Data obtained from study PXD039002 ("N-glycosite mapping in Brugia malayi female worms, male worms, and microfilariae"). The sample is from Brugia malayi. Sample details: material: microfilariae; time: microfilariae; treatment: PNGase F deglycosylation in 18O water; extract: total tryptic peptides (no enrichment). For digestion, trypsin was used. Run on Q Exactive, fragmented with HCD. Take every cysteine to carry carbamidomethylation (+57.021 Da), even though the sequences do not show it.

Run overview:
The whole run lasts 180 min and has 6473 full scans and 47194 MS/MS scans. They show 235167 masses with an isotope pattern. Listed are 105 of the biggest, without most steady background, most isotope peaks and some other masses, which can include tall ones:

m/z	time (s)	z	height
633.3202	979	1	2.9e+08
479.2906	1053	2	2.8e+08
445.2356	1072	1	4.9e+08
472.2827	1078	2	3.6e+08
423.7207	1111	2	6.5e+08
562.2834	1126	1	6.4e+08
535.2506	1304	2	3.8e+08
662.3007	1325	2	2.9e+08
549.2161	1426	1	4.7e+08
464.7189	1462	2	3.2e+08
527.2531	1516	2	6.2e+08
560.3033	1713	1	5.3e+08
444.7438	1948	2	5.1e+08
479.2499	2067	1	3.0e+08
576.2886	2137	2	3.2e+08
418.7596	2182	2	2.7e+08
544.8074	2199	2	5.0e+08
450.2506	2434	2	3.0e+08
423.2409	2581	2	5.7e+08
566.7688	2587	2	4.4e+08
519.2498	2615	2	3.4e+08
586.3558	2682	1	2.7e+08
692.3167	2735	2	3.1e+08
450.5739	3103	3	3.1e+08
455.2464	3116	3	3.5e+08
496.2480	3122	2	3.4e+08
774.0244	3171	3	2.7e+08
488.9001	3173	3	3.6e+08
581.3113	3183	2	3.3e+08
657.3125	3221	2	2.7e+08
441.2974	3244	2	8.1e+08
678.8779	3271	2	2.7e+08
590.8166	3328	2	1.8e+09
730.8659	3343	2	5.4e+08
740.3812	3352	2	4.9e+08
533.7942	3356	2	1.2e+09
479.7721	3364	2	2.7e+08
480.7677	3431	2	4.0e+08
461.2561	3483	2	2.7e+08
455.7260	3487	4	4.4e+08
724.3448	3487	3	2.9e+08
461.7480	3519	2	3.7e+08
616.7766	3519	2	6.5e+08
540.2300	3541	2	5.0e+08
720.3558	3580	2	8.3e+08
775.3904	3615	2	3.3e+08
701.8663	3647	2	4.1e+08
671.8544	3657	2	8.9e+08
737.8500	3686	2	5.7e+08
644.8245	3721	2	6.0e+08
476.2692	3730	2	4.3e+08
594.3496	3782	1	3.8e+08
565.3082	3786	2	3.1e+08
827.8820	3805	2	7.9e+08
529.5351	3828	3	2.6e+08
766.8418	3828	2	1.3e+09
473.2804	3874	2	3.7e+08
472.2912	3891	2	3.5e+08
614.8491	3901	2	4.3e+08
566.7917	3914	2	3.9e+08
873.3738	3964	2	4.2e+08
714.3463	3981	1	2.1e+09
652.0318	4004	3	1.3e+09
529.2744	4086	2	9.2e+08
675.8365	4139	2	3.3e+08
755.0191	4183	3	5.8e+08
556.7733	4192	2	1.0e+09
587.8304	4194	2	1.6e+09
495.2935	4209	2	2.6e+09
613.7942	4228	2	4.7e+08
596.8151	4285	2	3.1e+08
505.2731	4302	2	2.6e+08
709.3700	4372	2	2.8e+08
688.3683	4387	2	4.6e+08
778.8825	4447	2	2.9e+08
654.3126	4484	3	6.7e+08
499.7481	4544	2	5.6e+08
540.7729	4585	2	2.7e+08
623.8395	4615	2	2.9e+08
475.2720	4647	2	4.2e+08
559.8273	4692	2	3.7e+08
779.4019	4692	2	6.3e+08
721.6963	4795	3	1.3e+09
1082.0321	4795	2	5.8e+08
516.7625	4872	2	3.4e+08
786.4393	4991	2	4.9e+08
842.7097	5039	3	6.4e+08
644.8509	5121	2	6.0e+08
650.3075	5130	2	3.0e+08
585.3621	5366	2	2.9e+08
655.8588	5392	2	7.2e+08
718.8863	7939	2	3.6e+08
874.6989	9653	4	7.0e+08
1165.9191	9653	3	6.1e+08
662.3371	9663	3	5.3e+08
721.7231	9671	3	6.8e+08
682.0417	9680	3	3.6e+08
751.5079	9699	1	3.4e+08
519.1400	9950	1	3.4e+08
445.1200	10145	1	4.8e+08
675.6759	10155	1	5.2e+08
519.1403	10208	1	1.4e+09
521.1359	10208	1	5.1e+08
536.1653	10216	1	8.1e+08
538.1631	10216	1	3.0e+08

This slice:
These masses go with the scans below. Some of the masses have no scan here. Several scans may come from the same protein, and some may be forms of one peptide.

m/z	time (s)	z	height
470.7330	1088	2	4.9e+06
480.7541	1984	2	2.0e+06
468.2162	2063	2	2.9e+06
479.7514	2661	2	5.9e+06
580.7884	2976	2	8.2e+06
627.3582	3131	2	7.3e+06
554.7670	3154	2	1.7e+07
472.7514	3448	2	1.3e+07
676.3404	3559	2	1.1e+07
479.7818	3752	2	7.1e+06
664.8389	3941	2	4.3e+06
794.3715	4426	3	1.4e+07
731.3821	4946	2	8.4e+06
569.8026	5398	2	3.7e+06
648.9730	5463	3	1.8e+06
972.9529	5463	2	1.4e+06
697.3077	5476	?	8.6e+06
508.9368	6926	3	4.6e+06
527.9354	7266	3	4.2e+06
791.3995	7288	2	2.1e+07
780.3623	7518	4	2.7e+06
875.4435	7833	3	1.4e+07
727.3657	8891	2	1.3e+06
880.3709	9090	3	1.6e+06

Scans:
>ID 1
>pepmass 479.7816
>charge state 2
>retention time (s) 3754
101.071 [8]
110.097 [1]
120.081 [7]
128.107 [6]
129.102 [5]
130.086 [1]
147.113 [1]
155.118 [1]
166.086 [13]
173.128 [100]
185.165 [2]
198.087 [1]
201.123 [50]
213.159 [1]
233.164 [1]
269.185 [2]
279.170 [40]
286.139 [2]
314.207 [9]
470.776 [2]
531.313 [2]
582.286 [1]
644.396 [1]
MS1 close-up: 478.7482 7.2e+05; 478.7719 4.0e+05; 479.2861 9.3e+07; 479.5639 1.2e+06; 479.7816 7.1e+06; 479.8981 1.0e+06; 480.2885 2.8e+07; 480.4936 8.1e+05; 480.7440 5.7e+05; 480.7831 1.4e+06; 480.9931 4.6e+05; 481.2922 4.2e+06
Proposed sequence: QSVLGDLVK
Chance of being right: 0.90
From: Bm9393, isoform a (Bm9393, A0A0J9XRG8)
Matched peaks: 101.071: a1, 129.102: y1-H2O, 130.086: y1-NH3, 147.113: y1, 198.087: b2-H2O, 470.776: precursor-H2O^2, 531.313: y5, 582.286: b6-H2O, 644.396: y6

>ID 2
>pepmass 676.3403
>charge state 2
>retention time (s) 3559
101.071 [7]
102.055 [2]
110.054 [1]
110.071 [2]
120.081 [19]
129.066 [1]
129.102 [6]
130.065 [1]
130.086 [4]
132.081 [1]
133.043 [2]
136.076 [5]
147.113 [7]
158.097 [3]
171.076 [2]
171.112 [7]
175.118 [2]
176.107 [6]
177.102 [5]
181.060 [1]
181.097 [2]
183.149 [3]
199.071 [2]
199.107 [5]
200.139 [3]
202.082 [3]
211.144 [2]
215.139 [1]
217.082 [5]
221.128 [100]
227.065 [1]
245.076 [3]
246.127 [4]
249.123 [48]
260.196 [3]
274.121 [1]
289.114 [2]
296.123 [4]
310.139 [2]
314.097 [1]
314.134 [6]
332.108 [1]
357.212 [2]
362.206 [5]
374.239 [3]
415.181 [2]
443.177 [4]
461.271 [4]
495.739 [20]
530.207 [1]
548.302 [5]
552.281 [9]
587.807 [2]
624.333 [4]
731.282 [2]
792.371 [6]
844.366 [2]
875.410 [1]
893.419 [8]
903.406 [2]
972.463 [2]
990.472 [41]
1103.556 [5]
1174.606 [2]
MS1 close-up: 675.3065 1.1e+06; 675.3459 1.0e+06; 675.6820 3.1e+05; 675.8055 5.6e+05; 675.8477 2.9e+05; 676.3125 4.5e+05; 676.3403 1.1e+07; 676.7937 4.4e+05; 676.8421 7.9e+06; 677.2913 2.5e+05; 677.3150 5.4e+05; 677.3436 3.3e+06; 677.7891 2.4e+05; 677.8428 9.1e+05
Proposed sequence: TFLPTDESSNLK
Chance of being right: 0.99
From: Bm9393, isoform a (Bm9393, A0A0J9XRG8)
Matched peaks: 102.055: immonium E, 120.081: immonium F, 129.102: y1-H2O, 130.086: y1-NH3, 147.113: y1, 171.112: internal PT-CO, 181.097: internal PT-H2O, 183.149: internal LP-CO, 199.071: internal TD-H2O, 199.107: internal PT, 202.082: internal SN, 211.144: internal LP, 217.082: internal TD, 221.128: a2, 227.065: internal DE-H2O, 245.076: internal DE, 249.123: b2, 260.196: y2, 289.114: internal SSN, 296.123: internal PTD-H2O, 314.097: internal DES-H2O, 314.134: internal PTD, 332.108: internal DES, 357.212: y3-NH3, 362.206: b3, 374.239: y3, 443.177: internal PTDE, 461.271: y4, 495.739: y9^2, 530.207: internal PTDES, 548.302: y5, 552.281: y10^2, 792.371: y7, 875.410: y8-H2O, 893.419: y8, 972.463: y9-H2O, 990.472: y9, 1103.556: y10

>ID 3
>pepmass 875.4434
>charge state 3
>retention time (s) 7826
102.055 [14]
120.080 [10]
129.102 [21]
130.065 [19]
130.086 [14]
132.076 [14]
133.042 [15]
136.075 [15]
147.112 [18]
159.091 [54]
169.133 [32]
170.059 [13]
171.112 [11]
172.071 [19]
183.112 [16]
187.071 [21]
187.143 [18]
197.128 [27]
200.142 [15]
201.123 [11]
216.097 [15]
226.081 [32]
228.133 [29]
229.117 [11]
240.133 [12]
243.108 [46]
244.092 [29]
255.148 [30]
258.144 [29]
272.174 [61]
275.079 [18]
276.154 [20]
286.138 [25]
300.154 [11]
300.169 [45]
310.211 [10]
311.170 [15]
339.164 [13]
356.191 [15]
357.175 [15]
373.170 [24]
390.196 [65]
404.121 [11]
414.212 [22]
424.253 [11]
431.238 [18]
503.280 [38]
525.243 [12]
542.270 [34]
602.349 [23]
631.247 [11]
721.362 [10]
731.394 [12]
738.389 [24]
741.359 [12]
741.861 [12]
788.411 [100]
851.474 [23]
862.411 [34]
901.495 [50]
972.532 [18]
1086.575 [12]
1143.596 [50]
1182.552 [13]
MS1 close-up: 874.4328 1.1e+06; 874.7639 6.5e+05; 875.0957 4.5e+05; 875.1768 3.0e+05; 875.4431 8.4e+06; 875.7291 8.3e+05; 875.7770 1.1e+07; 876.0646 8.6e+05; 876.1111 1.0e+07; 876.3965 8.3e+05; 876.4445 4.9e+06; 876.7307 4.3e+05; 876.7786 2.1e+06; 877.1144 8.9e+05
Proposed sequence: WLNQPVLNECNIGNALGEVINEK
Chance of being right: 0.99
From: Bm3210 (bma-sip-1.3, A0A0K0JDW5)
Matched peaks: 102.055: immonium E, 129.102: y1-H2O, 130.086: y1-NH3, 133.042: immonium C(cam), 147.112: y1, 159.091: immonium W, 169.133: internal PV-CO, 171.112: internal IG, 172.071: internal GN, 187.071: internal GE, 197.128: internal PV, 201.123: internal EV-CO, 216.097: internal NE-CO, 226.081: internal NE-H2O, 228.133: internal LN, 229.117: internal EV, 243.108: internal NQ, 244.092: internal NE, 258.144: y2-H2O, 272.174: a2, 275.079: internal CN, 276.154: y2, 286.138: internal GEV, 300.154: internal LGE, 300.169: b2, 310.211: internal PVL, 339.164: internal LNE-H2O, 356.191: internal LNQ, 357.175: internal LNE, 373.170: y3-NH3, 390.196: y3, 404.121: internal NEC, 414.212: b3, 424.253: internal PVLN, 503.280: y4, 525.243: b4-NH3, 542.270: b4, 602.349: y5, 721.362: b6-NH3, 731.394: y6, 738.389: b6, 788.411: y7, 851.474: b7, 901.495: y8, 972.532: y9, 1086.575: y10, 1143.596: y11

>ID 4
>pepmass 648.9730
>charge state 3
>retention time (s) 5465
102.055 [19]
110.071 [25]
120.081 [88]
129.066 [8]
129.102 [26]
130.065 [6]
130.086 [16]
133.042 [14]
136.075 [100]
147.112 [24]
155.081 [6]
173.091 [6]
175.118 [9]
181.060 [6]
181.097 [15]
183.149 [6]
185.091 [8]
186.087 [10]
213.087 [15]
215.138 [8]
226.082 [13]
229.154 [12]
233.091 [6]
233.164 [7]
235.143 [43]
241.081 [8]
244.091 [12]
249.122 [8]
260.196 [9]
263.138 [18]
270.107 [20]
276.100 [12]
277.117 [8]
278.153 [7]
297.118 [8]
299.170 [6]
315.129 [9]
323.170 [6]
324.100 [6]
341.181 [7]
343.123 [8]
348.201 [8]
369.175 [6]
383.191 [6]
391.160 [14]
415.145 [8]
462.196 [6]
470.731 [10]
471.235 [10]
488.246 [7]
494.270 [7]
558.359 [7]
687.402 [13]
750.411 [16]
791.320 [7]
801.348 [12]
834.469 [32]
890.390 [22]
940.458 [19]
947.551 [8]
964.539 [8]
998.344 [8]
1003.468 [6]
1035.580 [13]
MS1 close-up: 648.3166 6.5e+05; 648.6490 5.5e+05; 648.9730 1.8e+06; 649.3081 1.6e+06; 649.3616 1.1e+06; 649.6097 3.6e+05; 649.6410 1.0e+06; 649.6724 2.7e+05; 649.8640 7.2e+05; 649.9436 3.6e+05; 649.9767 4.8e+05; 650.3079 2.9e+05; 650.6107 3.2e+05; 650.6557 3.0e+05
Proposed sequence: YCSGSEANEIFENALLK
Chance of being right: 0.90
From: Bm9393, isoform a (Bm9393, A0A0J9XRG8)
Matched peaks: 102.055: immonium E, 120.081: immonium F, 129.102: y1-H2O, 130.086: y1-NH3, 133.042: immonium C(cam), 136.075: immonium Y, 147.112: y1, 260.196: y2, 297.118: internal EAN-H2O, 299.170: internal NAL, 315.129: internal EAN, 324.100: b2, 391.160: internal FEN, 462.196: internal FENA, 558.359: y5, 687.402: y6, 834.469: y7, 947.551: y8, 998.344: b9

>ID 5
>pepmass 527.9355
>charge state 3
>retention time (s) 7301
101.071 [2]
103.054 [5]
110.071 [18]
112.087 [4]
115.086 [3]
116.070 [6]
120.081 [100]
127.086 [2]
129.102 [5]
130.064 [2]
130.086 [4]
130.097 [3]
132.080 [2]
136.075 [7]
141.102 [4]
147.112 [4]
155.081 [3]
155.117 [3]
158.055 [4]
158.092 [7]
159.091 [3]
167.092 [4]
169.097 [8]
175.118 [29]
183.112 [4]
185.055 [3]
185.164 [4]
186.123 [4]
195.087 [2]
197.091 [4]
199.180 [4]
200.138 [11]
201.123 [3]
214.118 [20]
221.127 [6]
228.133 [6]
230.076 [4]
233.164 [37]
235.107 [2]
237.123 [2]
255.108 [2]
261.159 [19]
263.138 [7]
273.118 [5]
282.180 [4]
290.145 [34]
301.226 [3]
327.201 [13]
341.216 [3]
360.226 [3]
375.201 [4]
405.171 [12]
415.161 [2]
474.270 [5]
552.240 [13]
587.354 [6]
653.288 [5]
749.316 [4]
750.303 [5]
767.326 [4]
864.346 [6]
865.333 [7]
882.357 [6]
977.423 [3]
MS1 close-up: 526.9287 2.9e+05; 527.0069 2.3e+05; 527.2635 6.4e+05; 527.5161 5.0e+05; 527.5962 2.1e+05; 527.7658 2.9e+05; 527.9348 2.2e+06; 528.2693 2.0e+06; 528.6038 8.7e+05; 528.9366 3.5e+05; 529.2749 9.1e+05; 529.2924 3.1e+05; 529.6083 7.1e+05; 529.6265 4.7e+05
Proposed sequence: FIVNLLDNTFDDR
Chance of being right: 0.99
From: Bm3210 (bma-sip-1.3, A0A0K0JDW5)
Matched peaks: 112.087: immonium R-NH3, 120.081: immonium F, 158.092: y1-NH3, 175.118: y1, 186.123: internal VN-CO, 200.138: internal NL-CO, 214.118: internal VN, 228.133: internal NL, 230.076: internal DN, 233.164: a2, 261.159: b2, 273.118: y2-NH3, 290.145: y2, 327.201: internal IVN, 341.216: internal NLL, 360.226: b3, 405.171: y3, 474.270: b4, 552.240: y4, 587.354: b5, 653.288: y5, 749.316: y6-H2O, 750.303: y6-NH3, 767.326: y6, 864.346: y7-H2O, 865.333: y7-NH3, 882.357: y7, 977.423: y8-H2O

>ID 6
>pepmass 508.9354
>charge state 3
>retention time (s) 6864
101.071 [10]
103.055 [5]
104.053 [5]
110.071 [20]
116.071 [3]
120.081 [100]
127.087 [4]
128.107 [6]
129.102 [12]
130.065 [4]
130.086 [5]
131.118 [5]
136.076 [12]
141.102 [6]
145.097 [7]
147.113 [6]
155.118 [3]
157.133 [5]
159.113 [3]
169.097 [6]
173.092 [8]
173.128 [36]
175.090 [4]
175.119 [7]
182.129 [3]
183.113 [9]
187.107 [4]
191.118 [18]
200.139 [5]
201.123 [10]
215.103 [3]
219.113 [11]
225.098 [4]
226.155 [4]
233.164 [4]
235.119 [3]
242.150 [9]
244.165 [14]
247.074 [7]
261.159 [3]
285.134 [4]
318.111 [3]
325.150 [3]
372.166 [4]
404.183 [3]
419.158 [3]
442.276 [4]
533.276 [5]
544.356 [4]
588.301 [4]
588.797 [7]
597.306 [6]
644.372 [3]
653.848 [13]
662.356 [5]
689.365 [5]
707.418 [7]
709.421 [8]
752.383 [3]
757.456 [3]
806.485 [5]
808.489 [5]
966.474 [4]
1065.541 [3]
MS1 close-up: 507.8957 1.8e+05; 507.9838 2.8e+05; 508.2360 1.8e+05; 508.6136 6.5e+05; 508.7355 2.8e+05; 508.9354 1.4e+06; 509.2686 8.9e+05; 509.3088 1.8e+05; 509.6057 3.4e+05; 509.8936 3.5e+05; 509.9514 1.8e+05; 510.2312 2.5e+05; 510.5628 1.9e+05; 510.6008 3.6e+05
Proposed sequence: FAIQVDVSHFHPK
Chance of being right: 0.99
From: Bm3210 (bma-sip-1.3, A0A0K0JDW5)
Matched peaks: 101.071: immonium Q, 110.071: immonium H, 120.081: immonium F, 129.102: y1-H2O, 130.086: y1-NH3, 147.113: y1, 159.113: internal VS-CO, 169.097: internal VS-H2O, 187.107: internal VS, 191.118: y3^2, 215.103: internal VD, 219.113: b2, 225.098: internal SH, 226.155: y2-H2O, 235.119: internal HP, 242.150: internal IQ, 244.165: y2, 285.134: internal HF, 372.166: internal SHF, 533.276: y9^2, 588.301: y10-H2O^2, 588.797: y10-NH3^2, 597.306: y10^2, 653.848: y11^2, 689.365: y12^2, 752.383: y6, 966.474: y8, 1065.541: y9

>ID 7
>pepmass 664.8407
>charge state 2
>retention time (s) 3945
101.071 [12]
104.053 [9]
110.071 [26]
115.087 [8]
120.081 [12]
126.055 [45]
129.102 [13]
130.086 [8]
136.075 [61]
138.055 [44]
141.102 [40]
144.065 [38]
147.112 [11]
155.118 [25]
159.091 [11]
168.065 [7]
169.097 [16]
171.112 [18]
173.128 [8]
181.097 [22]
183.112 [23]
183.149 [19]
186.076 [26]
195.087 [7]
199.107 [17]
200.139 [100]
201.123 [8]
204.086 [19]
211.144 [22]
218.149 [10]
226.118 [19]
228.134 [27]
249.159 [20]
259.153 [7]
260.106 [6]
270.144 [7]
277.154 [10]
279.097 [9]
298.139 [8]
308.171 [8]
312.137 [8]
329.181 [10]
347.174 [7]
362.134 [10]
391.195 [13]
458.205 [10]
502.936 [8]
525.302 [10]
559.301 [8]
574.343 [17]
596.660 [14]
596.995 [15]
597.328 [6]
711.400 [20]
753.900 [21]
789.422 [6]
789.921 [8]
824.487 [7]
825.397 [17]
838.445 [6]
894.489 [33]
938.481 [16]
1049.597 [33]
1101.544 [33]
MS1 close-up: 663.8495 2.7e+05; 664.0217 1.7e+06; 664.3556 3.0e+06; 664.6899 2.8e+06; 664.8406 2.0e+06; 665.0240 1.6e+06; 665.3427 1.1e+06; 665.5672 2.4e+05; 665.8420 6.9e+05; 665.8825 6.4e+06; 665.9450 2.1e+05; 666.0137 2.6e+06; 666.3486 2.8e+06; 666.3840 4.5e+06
Proposed sequence: NIYLYDTVEAK
Chance of being right: 0.99
From: Bm9393, isoform a (Bm9393, A0A0J9XRG8)
Matched peaks: 129.102: y1-H2O, 130.086: y1-NH3, 136.075: immonium Y, 147.112: y1, 200.139: a2, 201.123: y2-NH3, 218.149: y2, 228.134: b2, 329.181: y3-H2O, 391.195: b3, 825.397: y7, 938.481: y8, 1101.544: y9

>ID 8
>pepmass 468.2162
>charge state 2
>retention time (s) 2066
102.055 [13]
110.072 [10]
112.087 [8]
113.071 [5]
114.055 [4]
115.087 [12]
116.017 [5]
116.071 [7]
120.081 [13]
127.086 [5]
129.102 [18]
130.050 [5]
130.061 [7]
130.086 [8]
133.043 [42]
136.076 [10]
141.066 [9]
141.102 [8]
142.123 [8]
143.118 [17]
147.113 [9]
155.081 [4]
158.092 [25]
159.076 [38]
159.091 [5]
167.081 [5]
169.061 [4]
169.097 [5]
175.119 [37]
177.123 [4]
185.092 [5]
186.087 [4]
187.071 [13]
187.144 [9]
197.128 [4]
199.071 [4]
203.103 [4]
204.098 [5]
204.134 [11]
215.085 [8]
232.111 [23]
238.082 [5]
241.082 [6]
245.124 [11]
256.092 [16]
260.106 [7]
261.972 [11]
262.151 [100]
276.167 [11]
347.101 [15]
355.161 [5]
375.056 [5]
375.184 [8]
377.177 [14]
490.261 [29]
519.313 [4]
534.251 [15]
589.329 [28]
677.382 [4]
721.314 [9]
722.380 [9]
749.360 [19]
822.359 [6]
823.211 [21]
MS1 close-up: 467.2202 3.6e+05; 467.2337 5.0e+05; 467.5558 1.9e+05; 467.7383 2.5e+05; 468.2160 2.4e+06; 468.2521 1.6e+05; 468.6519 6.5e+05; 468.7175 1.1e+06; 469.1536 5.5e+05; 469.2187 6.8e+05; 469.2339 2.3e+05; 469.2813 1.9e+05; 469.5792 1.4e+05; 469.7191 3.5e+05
Proposed sequence: DACVLDSR
Chance of being right: 0.99
From: Transmembrane 9 superfamily member (Bma-tag-123, A0A0K0J988)
Matched peaks: 112.087: immonium R-NH3, 133.043: immonium C(cam), 158.092: y1-NH3, 159.076: a2, 169.061: b2-H2O, 175.119: y1, 187.071: b2, 232.111: internal CV-CO, 245.124: y2-NH3, 260.106: internal CV, 262.151: y2, 347.101: b3, 375.184: y6^2, 377.177: y3, 490.261: y4, 589.329: y5, 749.360: y6

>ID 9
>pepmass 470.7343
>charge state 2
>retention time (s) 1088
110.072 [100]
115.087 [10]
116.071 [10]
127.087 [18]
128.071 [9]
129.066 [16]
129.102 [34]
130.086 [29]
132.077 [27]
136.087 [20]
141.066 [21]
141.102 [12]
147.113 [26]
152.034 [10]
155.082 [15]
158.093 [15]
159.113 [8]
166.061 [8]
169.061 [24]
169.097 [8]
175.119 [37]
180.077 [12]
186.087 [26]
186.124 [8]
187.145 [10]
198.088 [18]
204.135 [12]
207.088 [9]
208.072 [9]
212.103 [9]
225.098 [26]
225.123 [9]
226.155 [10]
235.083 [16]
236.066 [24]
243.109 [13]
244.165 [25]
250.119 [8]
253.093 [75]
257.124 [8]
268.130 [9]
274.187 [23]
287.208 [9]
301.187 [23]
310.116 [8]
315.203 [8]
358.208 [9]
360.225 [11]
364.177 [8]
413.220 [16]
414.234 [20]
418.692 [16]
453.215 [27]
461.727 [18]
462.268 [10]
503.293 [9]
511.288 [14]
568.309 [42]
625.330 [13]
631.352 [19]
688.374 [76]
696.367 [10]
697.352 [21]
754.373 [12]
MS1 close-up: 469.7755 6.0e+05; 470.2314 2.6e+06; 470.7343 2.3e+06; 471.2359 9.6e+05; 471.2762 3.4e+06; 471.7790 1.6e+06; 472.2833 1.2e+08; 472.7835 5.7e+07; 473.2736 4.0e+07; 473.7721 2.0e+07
Proposed sequence: DHGGAAASVR
Chance of being right: 0.99
From: Eukaryotic translation initiation factor 3 subunit H (Bm1_50170, A8QCY3)
Matched peaks: 110.072: immonium H, 158.093: y1-NH3, 175.119: y1, 186.087: internal GGA, 225.098: a2, 235.083: b2-H2O, 253.093: b2, 257.124: internal GGAA, 274.187: y2, 310.116: b3, 413.220: y9^2, 461.727: precursor-H2O^2, 503.293: y5, 631.352: y7, 688.374: y8

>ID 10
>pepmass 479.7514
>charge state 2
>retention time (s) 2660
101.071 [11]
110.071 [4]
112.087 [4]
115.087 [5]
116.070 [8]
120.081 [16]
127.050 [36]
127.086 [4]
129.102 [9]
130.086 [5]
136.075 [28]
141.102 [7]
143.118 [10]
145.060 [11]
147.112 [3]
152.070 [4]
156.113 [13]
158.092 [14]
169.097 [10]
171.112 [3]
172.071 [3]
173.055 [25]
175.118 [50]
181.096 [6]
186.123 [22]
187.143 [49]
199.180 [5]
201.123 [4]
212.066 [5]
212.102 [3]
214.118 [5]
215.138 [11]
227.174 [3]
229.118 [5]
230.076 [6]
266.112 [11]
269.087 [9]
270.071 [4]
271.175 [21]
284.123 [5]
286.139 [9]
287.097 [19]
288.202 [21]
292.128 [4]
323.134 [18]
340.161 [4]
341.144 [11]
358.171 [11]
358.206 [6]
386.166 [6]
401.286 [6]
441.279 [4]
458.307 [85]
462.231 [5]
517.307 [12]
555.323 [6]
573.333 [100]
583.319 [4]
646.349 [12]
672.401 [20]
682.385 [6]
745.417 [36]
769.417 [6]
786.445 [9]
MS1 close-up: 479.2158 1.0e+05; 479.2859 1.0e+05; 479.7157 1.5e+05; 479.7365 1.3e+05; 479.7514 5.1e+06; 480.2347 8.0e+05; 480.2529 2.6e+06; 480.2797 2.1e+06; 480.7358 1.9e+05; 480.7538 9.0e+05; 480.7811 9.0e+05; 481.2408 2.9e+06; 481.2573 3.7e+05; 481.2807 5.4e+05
Proposed sequence: unknown

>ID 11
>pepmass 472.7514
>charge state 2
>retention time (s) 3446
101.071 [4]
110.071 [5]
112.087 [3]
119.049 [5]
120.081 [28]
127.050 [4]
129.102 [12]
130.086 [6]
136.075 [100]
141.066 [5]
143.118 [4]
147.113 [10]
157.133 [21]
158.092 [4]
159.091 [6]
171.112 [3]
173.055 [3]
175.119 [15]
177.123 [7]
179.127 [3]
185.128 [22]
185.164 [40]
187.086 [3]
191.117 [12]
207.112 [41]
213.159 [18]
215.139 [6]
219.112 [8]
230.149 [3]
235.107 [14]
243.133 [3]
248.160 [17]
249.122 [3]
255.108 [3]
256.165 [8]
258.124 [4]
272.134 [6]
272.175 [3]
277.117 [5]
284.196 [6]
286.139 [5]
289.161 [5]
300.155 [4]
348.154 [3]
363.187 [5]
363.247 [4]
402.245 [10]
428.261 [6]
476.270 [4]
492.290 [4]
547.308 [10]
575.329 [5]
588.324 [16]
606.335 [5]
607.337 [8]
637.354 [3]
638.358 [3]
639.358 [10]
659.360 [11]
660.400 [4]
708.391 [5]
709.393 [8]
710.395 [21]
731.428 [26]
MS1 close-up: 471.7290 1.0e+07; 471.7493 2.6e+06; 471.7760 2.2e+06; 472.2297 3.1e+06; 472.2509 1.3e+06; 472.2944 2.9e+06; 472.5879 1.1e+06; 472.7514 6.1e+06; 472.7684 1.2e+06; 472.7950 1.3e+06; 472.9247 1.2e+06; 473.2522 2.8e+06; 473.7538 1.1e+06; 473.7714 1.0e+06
Proposed sequence: GDLAWINR
Chance of being right: 0.90
From: Bm9393, isoform a (Bm9393, A0A0J9XRG8)
Matched peaks: 112.087: immonium R-NH3, 158.092: y1-NH3, 159.091: immonium W, 173.055: b2, 175.119: y1, 272.134: y2-NH3, 286.139: b3, 289.161: y2, 402.245: y3, 588.324: y4, 659.360: y5

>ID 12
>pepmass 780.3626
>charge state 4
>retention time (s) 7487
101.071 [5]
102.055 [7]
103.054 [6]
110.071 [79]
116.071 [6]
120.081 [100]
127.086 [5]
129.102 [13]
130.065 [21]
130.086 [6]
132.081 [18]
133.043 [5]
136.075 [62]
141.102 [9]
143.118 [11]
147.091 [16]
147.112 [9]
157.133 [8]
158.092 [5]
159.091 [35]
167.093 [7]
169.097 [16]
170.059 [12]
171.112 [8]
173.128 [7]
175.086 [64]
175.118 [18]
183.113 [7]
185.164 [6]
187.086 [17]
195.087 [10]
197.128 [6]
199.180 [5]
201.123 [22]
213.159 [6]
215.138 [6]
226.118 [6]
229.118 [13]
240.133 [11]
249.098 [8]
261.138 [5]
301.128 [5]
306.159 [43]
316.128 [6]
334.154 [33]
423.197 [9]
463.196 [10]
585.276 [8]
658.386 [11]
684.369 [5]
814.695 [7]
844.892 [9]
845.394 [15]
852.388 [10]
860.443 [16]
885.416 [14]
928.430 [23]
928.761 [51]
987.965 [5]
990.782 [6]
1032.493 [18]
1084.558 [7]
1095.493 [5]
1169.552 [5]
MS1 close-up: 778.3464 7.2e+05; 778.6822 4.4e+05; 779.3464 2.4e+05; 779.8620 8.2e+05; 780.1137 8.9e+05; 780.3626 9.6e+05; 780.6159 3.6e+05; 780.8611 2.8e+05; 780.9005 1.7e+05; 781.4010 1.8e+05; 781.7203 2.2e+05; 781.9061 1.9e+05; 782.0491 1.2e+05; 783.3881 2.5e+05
Proposed sequence: unknown

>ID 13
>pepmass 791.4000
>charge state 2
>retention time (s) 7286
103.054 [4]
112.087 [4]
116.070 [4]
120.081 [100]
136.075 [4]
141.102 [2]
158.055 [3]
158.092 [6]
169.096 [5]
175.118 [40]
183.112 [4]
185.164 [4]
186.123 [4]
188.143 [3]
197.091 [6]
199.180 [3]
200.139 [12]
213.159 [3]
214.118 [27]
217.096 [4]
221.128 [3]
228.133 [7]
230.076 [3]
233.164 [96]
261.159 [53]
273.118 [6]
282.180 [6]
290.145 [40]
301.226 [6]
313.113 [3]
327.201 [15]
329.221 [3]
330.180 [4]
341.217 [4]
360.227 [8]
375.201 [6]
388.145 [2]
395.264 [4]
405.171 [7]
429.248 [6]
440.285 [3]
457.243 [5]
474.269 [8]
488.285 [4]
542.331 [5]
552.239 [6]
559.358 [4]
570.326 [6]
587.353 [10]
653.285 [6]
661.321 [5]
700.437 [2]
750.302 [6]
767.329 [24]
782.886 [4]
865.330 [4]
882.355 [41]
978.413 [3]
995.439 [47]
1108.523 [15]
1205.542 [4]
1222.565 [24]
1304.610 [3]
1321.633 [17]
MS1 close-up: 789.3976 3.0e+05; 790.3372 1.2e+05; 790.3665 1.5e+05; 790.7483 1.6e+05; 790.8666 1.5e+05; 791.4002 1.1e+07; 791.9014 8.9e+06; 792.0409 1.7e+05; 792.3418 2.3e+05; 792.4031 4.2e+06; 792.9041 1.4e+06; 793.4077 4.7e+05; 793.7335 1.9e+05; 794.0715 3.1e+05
Same neutral mass as scan 5, in a different charge state and at about the same time. The peaks in common include that scan's b5, y1, y2, y3, y4, y5, y6 and y7.
Proposed sequence: FIVNLLDNTFDDR
Chance of being right: 0.99
From: Bm3210 (bma-sip-1.3, A0A0K0JDW5)
Matched peaks: 112.087: immonium R-NH3, 120.081: immonium F, 158.092: y1-NH3, 175.118: y1, 185.164: internal IV-CO, 186.123: internal VN-CO, 200.139: internal NL-CO, 213.159: internal IV, 214.118: internal VN, 228.133: internal NL, 230.076: internal DN, 233.164: a2, 261.159: b2, 273.118: y2-NH3, 290.145: y2, 327.201: internal IVN, 341.217: internal NLL, 360.227: b3, 388.145: y3-NH3, 405.171: y3, 440.285: internal IVNL, 457.243: b4-NH3, 474.269: b4, 552.239: y4, 559.358: a5, 570.326: b5-NH3, 587.353: b5, 653.285: y5, 661.321: y11^2, 700.437: b6, 750.302: y6-NH3, 767.329: y6, 782.886: precursor-NH3^2, 865.330: y7-NH3, 882.355: y7, 978.413: y8-NH3, 995.439: y8, 1108.523: y9, 1205.542: y10-NH3, 1222.565: y10, 1304.610: y11-NH3, 1321.633: y11

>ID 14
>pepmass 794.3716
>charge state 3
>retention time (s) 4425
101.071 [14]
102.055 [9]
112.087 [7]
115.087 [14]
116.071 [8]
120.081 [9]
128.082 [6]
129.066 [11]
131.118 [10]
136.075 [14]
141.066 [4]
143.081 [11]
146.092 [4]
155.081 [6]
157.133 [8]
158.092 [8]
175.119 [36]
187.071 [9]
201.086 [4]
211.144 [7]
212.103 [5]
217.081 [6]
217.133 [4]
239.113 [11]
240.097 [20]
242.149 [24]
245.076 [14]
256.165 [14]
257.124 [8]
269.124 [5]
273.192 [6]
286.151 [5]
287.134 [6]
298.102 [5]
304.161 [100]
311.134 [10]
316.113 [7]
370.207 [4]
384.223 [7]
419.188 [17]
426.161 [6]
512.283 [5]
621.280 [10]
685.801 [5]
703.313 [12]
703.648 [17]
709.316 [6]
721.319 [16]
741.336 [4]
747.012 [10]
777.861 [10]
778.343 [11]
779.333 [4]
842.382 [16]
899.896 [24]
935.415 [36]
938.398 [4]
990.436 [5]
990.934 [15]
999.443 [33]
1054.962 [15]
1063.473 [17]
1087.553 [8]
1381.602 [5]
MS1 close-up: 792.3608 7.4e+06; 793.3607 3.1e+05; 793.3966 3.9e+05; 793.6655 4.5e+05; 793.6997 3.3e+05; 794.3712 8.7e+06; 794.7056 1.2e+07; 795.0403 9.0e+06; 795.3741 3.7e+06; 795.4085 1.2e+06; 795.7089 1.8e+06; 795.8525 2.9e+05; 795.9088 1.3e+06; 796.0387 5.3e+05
Proposed sequence: AAIQQADEIAEGSYRPFDDER
Chance of being right: 0.99
From: Bm9393, isoform a (Bm9393, A0A0J9XRG8)
Matched peaks: 101.071: immonium Q, 102.055: immonium E, 112.087: immonium R-NH3, 115.087: a2, 120.081: immonium F, 136.075: immonium Y, 143.081: b2, 158.092: y1-NH3, 175.119: y1, 187.071: internal AD, 201.086: internal AE, 217.081: internal DE-CO, 242.149: internal IQ, 245.076: internal DE, 256.165: b3, 257.124: internal QQ, 286.151: y2-H2O, 287.134: y2-NH3, 298.102: internal ADE-H2O, 304.161: y2, 316.113: internal ADE, 370.207: internal IQQ, 384.223: b4, 419.188: y3, 512.283: b5, 621.280: y10^2, 685.801: y11^2, 709.316: y18^3, 721.319: y12^2, 747.012: y19^3, 777.861: y13^2, 842.382: y14^2, 899.896: y15^2, 935.415: y16^2, 990.436: y17-H2O^2, 990.934: y17-NH3^2, 999.443: y17^2, 1054.962: y18-NH3^2, 1063.473: y18^2

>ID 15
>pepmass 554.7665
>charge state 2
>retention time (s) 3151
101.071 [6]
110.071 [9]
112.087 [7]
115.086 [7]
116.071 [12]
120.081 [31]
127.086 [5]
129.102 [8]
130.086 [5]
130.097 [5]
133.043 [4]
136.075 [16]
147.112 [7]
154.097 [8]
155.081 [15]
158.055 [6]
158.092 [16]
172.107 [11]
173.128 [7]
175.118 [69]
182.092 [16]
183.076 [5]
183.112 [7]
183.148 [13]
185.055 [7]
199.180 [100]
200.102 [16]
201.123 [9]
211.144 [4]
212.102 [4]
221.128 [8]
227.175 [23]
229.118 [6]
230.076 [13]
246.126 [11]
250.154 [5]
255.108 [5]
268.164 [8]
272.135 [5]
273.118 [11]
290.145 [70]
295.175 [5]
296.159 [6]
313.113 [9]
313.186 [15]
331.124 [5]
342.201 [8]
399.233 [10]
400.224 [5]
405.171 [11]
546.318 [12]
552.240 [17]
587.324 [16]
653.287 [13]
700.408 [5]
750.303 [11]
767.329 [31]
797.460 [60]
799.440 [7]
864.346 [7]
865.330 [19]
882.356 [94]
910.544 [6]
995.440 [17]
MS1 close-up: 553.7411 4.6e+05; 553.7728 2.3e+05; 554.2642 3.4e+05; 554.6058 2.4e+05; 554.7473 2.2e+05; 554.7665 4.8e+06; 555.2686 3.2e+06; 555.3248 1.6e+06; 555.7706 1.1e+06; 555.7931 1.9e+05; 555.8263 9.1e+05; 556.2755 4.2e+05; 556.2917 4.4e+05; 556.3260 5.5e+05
Compared with scan 5, the neutral mass is about 473.27 Da lighter. The peaks in common include that scan's y1, y2, y3, y4, y5, y6 and y7.
Proposed sequence: LLDNTFDDR
Chance of being right: 0.99
From: Bm3210 (bma-sip-1.3, A0A0K0JDW5)
Matched peaks: 112.087: immonium R-NH3, 120.081: immonium F, 158.092: y1-NH3, 175.118: y1, 199.180: a2, 201.123: internal LD-CO, 227.175: b2, 229.118: internal LD, 230.076: internal DN, 272.135: y2-H2O, 273.118: y2-NH3, 290.145: y2, 313.113: internal DNT-H2O, 331.124: internal DNT, 342.201: b3, 405.171: y3, 552.240: y4, 653.287: y5, 750.303: y6-NH3, 767.329: y6, 864.346: y7-H2O, 865.330: y7-NH3, 882.356: y7, 995.440: y8

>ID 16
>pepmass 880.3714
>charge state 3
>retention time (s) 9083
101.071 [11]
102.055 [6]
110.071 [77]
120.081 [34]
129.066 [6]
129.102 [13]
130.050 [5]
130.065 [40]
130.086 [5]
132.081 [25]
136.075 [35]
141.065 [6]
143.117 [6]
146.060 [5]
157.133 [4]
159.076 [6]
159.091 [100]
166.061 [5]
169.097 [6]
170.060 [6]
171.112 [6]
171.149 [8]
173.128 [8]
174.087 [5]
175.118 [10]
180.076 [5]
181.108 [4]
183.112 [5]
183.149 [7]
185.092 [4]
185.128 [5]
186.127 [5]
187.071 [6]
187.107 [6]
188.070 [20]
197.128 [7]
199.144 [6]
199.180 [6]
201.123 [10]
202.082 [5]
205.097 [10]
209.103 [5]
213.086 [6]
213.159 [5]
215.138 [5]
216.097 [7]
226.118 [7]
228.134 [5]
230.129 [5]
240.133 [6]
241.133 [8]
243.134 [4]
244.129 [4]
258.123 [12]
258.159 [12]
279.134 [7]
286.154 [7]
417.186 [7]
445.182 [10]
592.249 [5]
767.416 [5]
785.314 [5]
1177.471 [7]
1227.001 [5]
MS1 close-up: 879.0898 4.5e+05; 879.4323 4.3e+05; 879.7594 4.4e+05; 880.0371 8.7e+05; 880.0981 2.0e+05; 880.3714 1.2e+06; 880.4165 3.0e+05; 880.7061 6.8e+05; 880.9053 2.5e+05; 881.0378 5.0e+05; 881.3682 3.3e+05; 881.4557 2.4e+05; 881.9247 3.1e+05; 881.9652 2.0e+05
Proposed sequence: no peptide assigned

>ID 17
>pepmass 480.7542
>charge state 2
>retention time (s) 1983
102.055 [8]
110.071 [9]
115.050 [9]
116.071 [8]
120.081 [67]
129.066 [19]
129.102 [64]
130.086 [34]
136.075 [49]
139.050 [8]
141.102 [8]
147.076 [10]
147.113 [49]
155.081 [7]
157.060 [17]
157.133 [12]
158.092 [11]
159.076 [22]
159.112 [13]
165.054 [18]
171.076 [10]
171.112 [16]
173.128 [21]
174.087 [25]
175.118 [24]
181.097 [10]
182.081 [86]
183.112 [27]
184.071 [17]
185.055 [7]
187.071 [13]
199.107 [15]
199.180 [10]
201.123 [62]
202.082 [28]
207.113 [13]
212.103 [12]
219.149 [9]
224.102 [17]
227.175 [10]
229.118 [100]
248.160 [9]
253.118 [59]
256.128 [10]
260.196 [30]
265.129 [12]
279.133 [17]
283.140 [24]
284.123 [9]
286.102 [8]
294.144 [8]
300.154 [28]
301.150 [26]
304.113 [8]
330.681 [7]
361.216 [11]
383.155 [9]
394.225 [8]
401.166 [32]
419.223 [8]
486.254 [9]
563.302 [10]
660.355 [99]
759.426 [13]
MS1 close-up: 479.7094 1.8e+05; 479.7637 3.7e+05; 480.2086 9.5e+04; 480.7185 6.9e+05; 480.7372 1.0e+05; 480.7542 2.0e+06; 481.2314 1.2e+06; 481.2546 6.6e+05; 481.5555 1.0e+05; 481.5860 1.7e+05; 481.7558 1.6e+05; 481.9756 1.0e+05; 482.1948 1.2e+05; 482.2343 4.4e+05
Proposed sequence: NSVPTSDLK
Chance of being right: 0.99
From: Bm9393, isoform a (Bm9393, A0A0J9XRG8)
Matched peaks: 129.102: y1-H2O, 130.086: y1-NH3, 147.113: y1, 174.087: a2, 184.071: b2-H2O, 185.055: b2-NH3, 202.082: b2, 260.196: y2, 283.140: b3-H2O, 284.123: b3-NH3, 286.102: internal TSD-H2O, 301.150: b3, 304.113: internal TSD, 330.681: y6^2, 401.166: internal PTSD, 563.302: y5, 660.355: y6, 759.426: y7

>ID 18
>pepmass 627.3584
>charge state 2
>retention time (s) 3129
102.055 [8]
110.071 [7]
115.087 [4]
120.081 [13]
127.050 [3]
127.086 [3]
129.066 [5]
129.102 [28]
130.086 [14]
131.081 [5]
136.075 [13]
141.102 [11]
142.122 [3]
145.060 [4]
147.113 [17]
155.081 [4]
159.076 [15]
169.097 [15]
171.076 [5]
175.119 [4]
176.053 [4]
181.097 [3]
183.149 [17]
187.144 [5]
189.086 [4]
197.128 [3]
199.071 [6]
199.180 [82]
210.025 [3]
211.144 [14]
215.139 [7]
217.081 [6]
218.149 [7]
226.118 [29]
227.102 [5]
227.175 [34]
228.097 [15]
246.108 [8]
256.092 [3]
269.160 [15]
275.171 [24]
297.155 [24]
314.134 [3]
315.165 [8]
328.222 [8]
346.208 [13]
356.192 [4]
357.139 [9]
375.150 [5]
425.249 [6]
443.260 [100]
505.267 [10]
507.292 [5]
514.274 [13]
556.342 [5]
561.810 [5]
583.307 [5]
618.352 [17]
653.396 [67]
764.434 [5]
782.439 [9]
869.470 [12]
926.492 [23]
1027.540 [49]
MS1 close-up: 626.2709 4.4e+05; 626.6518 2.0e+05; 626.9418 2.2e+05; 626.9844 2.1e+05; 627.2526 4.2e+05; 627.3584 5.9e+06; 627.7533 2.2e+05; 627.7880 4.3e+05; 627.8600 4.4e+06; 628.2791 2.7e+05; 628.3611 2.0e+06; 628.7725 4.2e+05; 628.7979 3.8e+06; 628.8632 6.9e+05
Proposed sequence: LLTGSEPLPAGAK
Chance of being right: 0.99
From: Bm9393, isoform a (Bm9393, A0A0J9XRG8)
Matched peaks: 102.055: immonium E, 127.050: internal GS-H2O, 129.066: internal AG, 129.102: y1-H2O, 130.086: y1-NH3, 131.081: internal TG-CO, 141.102: internal PA-CO, 145.060: internal GS, 147.113: y1, 159.076: internal TG, 169.097: internal PA, 183.149: internal PL-CO, 187.144: internal LT-CO, 189.086: internal SE-CO, 197.128: internal LT-H2O, 199.071: internal SE-H2O, 199.180: a2, 211.144: internal PL, 215.139: internal LT, 217.081: internal SE, 218.149: y2, 226.118: internal PAG, 227.102: internal EP, 227.175: b2, 228.097: internal TGS-H2O, 246.108: internal TGS, 275.171: y3, 297.155: internal PAGA, 314.134: internal SEP, 328.222: b3, 346.208: y4, 375.150: internal TGSE, 443.260: y5, 505.267: y11-H2O^2, 507.292: internal PLPAGA, 514.274: y11^2, 556.342: y6, 561.810: y12-H2O^2, 583.307: b6-H2O, 618.352: precursor-H2O^2, 653.396: y7, 764.434: y8-H2O, 782.439: y8, 869.470: y9, 926.492: y10, 1027.540: y11

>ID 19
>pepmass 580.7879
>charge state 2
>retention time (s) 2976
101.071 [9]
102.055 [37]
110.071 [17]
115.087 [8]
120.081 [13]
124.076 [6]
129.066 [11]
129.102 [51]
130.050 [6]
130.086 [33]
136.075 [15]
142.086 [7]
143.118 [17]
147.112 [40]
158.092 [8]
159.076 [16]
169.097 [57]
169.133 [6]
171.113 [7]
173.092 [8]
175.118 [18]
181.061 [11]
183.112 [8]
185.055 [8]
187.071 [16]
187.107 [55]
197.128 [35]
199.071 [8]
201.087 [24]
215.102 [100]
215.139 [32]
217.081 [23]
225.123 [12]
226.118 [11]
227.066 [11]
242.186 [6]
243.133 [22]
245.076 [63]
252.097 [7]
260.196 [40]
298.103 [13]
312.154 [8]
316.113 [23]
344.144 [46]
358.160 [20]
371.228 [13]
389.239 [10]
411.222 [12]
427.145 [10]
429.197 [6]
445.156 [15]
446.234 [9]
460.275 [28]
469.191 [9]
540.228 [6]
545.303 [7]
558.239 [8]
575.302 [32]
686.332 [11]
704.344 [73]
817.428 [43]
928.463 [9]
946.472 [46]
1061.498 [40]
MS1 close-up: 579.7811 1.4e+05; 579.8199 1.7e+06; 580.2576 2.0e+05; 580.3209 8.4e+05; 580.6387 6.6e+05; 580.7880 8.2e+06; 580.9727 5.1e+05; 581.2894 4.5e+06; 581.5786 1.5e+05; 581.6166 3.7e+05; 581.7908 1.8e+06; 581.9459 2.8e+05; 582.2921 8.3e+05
Proposed sequence: VDEIEDAELK
Chance of being right: 0.99
From: Bm9393, isoform a (Bm9393, A0A0J9XRG8)
Matched peaks: 102.055: immonium E, 129.102: y1-H2O, 130.086: y1-NH3, 147.112: y1, 159.076: internal DA-CO, 173.092: internal AE-CO, 187.071: internal DA, 187.107: a2, 201.087: internal AE, 215.102: b2, 215.139: internal EI-CO, 217.081: internal DE-CO, 225.123: internal EI-H2O, 227.066: internal DE-H2O, 242.186: y2-H2O, 243.133: internal EI, 245.076: internal DE, 260.196: y2, 298.103: internal EDA-H2O, 316.113: internal EDA, 344.144: b3, 358.160: internal DEI, 371.228: y3-H2O, 389.239: y3, 429.197: internal IEDA, 445.156: internal EDAE, 460.275: y4, 575.302: y5, 686.332: y6-H2O, 704.344: y6, 817.428: y7, 928.463: y8-H2O, 946.472: y8, 1061.498: y9

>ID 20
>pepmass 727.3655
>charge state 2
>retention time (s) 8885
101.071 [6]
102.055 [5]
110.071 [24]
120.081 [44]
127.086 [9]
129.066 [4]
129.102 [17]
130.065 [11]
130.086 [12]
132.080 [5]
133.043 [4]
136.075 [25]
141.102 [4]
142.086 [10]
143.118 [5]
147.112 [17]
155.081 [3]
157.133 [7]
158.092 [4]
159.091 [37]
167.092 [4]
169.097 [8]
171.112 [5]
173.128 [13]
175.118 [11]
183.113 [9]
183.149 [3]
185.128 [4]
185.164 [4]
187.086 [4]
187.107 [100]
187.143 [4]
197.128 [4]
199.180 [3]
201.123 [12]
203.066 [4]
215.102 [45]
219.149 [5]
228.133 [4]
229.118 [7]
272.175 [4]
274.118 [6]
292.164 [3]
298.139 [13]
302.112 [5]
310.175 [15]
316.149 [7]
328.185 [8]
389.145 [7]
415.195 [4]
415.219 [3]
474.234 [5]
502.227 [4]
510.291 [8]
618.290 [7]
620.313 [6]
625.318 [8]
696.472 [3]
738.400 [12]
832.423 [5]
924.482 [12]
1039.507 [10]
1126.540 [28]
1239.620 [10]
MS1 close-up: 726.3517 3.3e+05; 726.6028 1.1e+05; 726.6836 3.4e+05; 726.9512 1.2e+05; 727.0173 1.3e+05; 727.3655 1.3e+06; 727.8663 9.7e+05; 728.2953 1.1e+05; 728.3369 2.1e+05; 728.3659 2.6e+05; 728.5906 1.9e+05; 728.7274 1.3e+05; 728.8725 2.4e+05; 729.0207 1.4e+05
Proposed sequence: DVLSDWLDSLYK
Chance of being right: 0.99
From: Cysteine--tRNA ligase, cytoplasmic (Bm6337, A0A1I9G7K9)
Matched peaks: 129.102: y1-H2O, 130.086: y1-NH3, 136.075: immonium Y, 147.112: y1, 159.091: immonium W, 173.128: internal LS-CO, 183.113: internal LS-H2O, 187.107: a2, 201.123: internal LS, 203.066: internal SD, 215.102: b2, 229.118: internal LD, 274.118: internal DW-CO, 292.164: y2-H2O, 298.139: internal LSD-H2O, 302.112: internal DW, 310.175: y2, 316.149: internal LSD, 328.185: b3, 389.145: internal SDW, 415.195: internal DWL, 415.219: b4, 502.227: internal LSDW, 510.291: y4, 620.313: y10^2, 625.318: y5, 738.400: y6, 924.482: y7, 1039.507: y8, 1126.540: y9, 1239.620: y10

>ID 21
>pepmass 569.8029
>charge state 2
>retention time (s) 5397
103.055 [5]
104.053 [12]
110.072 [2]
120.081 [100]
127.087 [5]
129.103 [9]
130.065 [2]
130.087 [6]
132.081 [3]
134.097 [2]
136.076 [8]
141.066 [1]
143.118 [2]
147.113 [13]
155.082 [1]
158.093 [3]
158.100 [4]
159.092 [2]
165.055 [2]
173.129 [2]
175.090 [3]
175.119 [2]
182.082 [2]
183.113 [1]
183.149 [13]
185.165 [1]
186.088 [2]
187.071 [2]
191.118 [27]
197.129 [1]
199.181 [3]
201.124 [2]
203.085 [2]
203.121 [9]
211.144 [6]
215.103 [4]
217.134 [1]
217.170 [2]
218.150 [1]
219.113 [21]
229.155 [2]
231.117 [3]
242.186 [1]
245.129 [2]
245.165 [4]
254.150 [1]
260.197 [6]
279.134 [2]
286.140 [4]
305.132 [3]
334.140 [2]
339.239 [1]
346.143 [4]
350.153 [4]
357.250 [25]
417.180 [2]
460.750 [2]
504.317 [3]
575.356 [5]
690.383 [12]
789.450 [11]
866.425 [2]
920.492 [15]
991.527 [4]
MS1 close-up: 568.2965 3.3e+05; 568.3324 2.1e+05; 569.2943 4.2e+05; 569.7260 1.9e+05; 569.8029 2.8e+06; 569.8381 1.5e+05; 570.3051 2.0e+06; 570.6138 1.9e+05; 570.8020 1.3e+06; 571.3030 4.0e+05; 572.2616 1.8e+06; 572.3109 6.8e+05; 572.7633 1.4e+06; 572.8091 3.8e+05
Proposed sequence: FAMVDAFPLK
Chance of being right: 0.99
From: Bm9393, isoform a (Bm9393, A0A0J9XRG8)
Matched peaks: 104.053: immonium M, 120.081: immonium F, 129.103: y1-H2O, 130.087: y1-NH3, 147.113: y1, 175.090: internal AM-CO, 183.149: internal PL-CO, 187.071: internal DA, 191.118: a2, 203.085: internal AM, 203.121: internal MV-CO, 211.144: internal PL, 215.103: internal VD, 217.134: internal FP-CO, 219.113: b2, 231.117: internal MV, 242.186: y2-H2O, 245.129: internal FP, 260.197: y2, 286.140: internal VDA, 334.140: internal DAF, 339.239: y3-H2O, 346.143: internal MVD, 350.153: b3, 357.250: y3, 417.180: internal AMVD, 460.750: y8^2, 504.317: y4, 575.356: y5, 690.383: y6, 789.450: y7, 920.492: y8, 991.527: y9

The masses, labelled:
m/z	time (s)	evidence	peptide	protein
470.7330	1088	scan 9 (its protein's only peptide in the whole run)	DHGGAAASVR	Bm1_50170 (rests on one peptide)
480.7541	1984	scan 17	NSVPTSDLK	Bm9393, isoform a (A0A0J9XRG8)
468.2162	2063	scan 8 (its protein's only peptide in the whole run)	DACVLDSR	Bma-tag-123 (rests on one peptide)
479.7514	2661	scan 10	no label	-
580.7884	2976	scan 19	VDEIEDAELK	Bm9393, isoform a (A0A0J9XRG8)
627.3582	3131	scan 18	LLTGSEPLPAGAK	Bm9393, isoform a (A0A0J9XRG8)
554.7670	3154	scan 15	LLDNTFDDR	bma-sip-1.3
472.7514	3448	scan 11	GDLAWINR	Bm9393, isoform a (A0A0J9XRG8)
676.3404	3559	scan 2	TFLPTDESSNLK	Bm9393, isoform a (A0A0J9XRG8)
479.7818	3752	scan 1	QSVLGDLVK	Bm9393, isoform a (A0A0J9XRG8)
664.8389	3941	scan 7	NIYLYDTVEAK	Bm9393, isoform a (A0A0J9XRG8)
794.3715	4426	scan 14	AAIQQADEIAEGSYRPFDDER	Bm9393, isoform a (A0A0J9XRG8)
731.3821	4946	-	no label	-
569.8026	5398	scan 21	FAMVDAFPLK	Bm9393, isoform a (A0A0J9XRG8)
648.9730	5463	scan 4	YCSGSEANEIFENALLK	Bm9393, isoform a (A0A0J9XRG8)
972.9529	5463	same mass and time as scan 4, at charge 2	YCSGSEANEIFENALLK	Bm9393, isoform a (A0A0J9XRG8)
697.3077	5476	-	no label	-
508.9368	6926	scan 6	FAIQVDVSHFHPK	bma-sip-1.3
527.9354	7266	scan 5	FIVNLLDNTFDDR	bma-sip-1.3
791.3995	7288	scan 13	FIVNLLDNTFDDR	bma-sip-1.3
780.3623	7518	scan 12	no label	-
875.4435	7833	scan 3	WLNQPVLNECNIGNALGEVINEK	bma-sip-1.3
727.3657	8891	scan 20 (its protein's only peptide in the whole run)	DVLSDWLDSLYK	Cysteine--tRNA ligase, cytoplasmic (A0A1I9G7K9) (rests on one peptide)
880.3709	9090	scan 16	no label	-

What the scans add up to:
- Scans 1, 2, 4, 7, 11, 14, 17, 18, 19 and 21: 10 peptides of Bm9393, isoform a (Bm9393, A0A0J9XRG8). These scans cover residues 43-51, 81-92, 105-117, 158-166, 217-226, 379-386, 439-480 and 607-623 of its 660 residues.
- Scans 3, 5, 6, 13 and 15: 4 peptides of Bm3210 (bma-sip-1.3, A0A0K0JDW5). These scans cover residues 20-32, 43-65 and 68-80 of its 177 residues.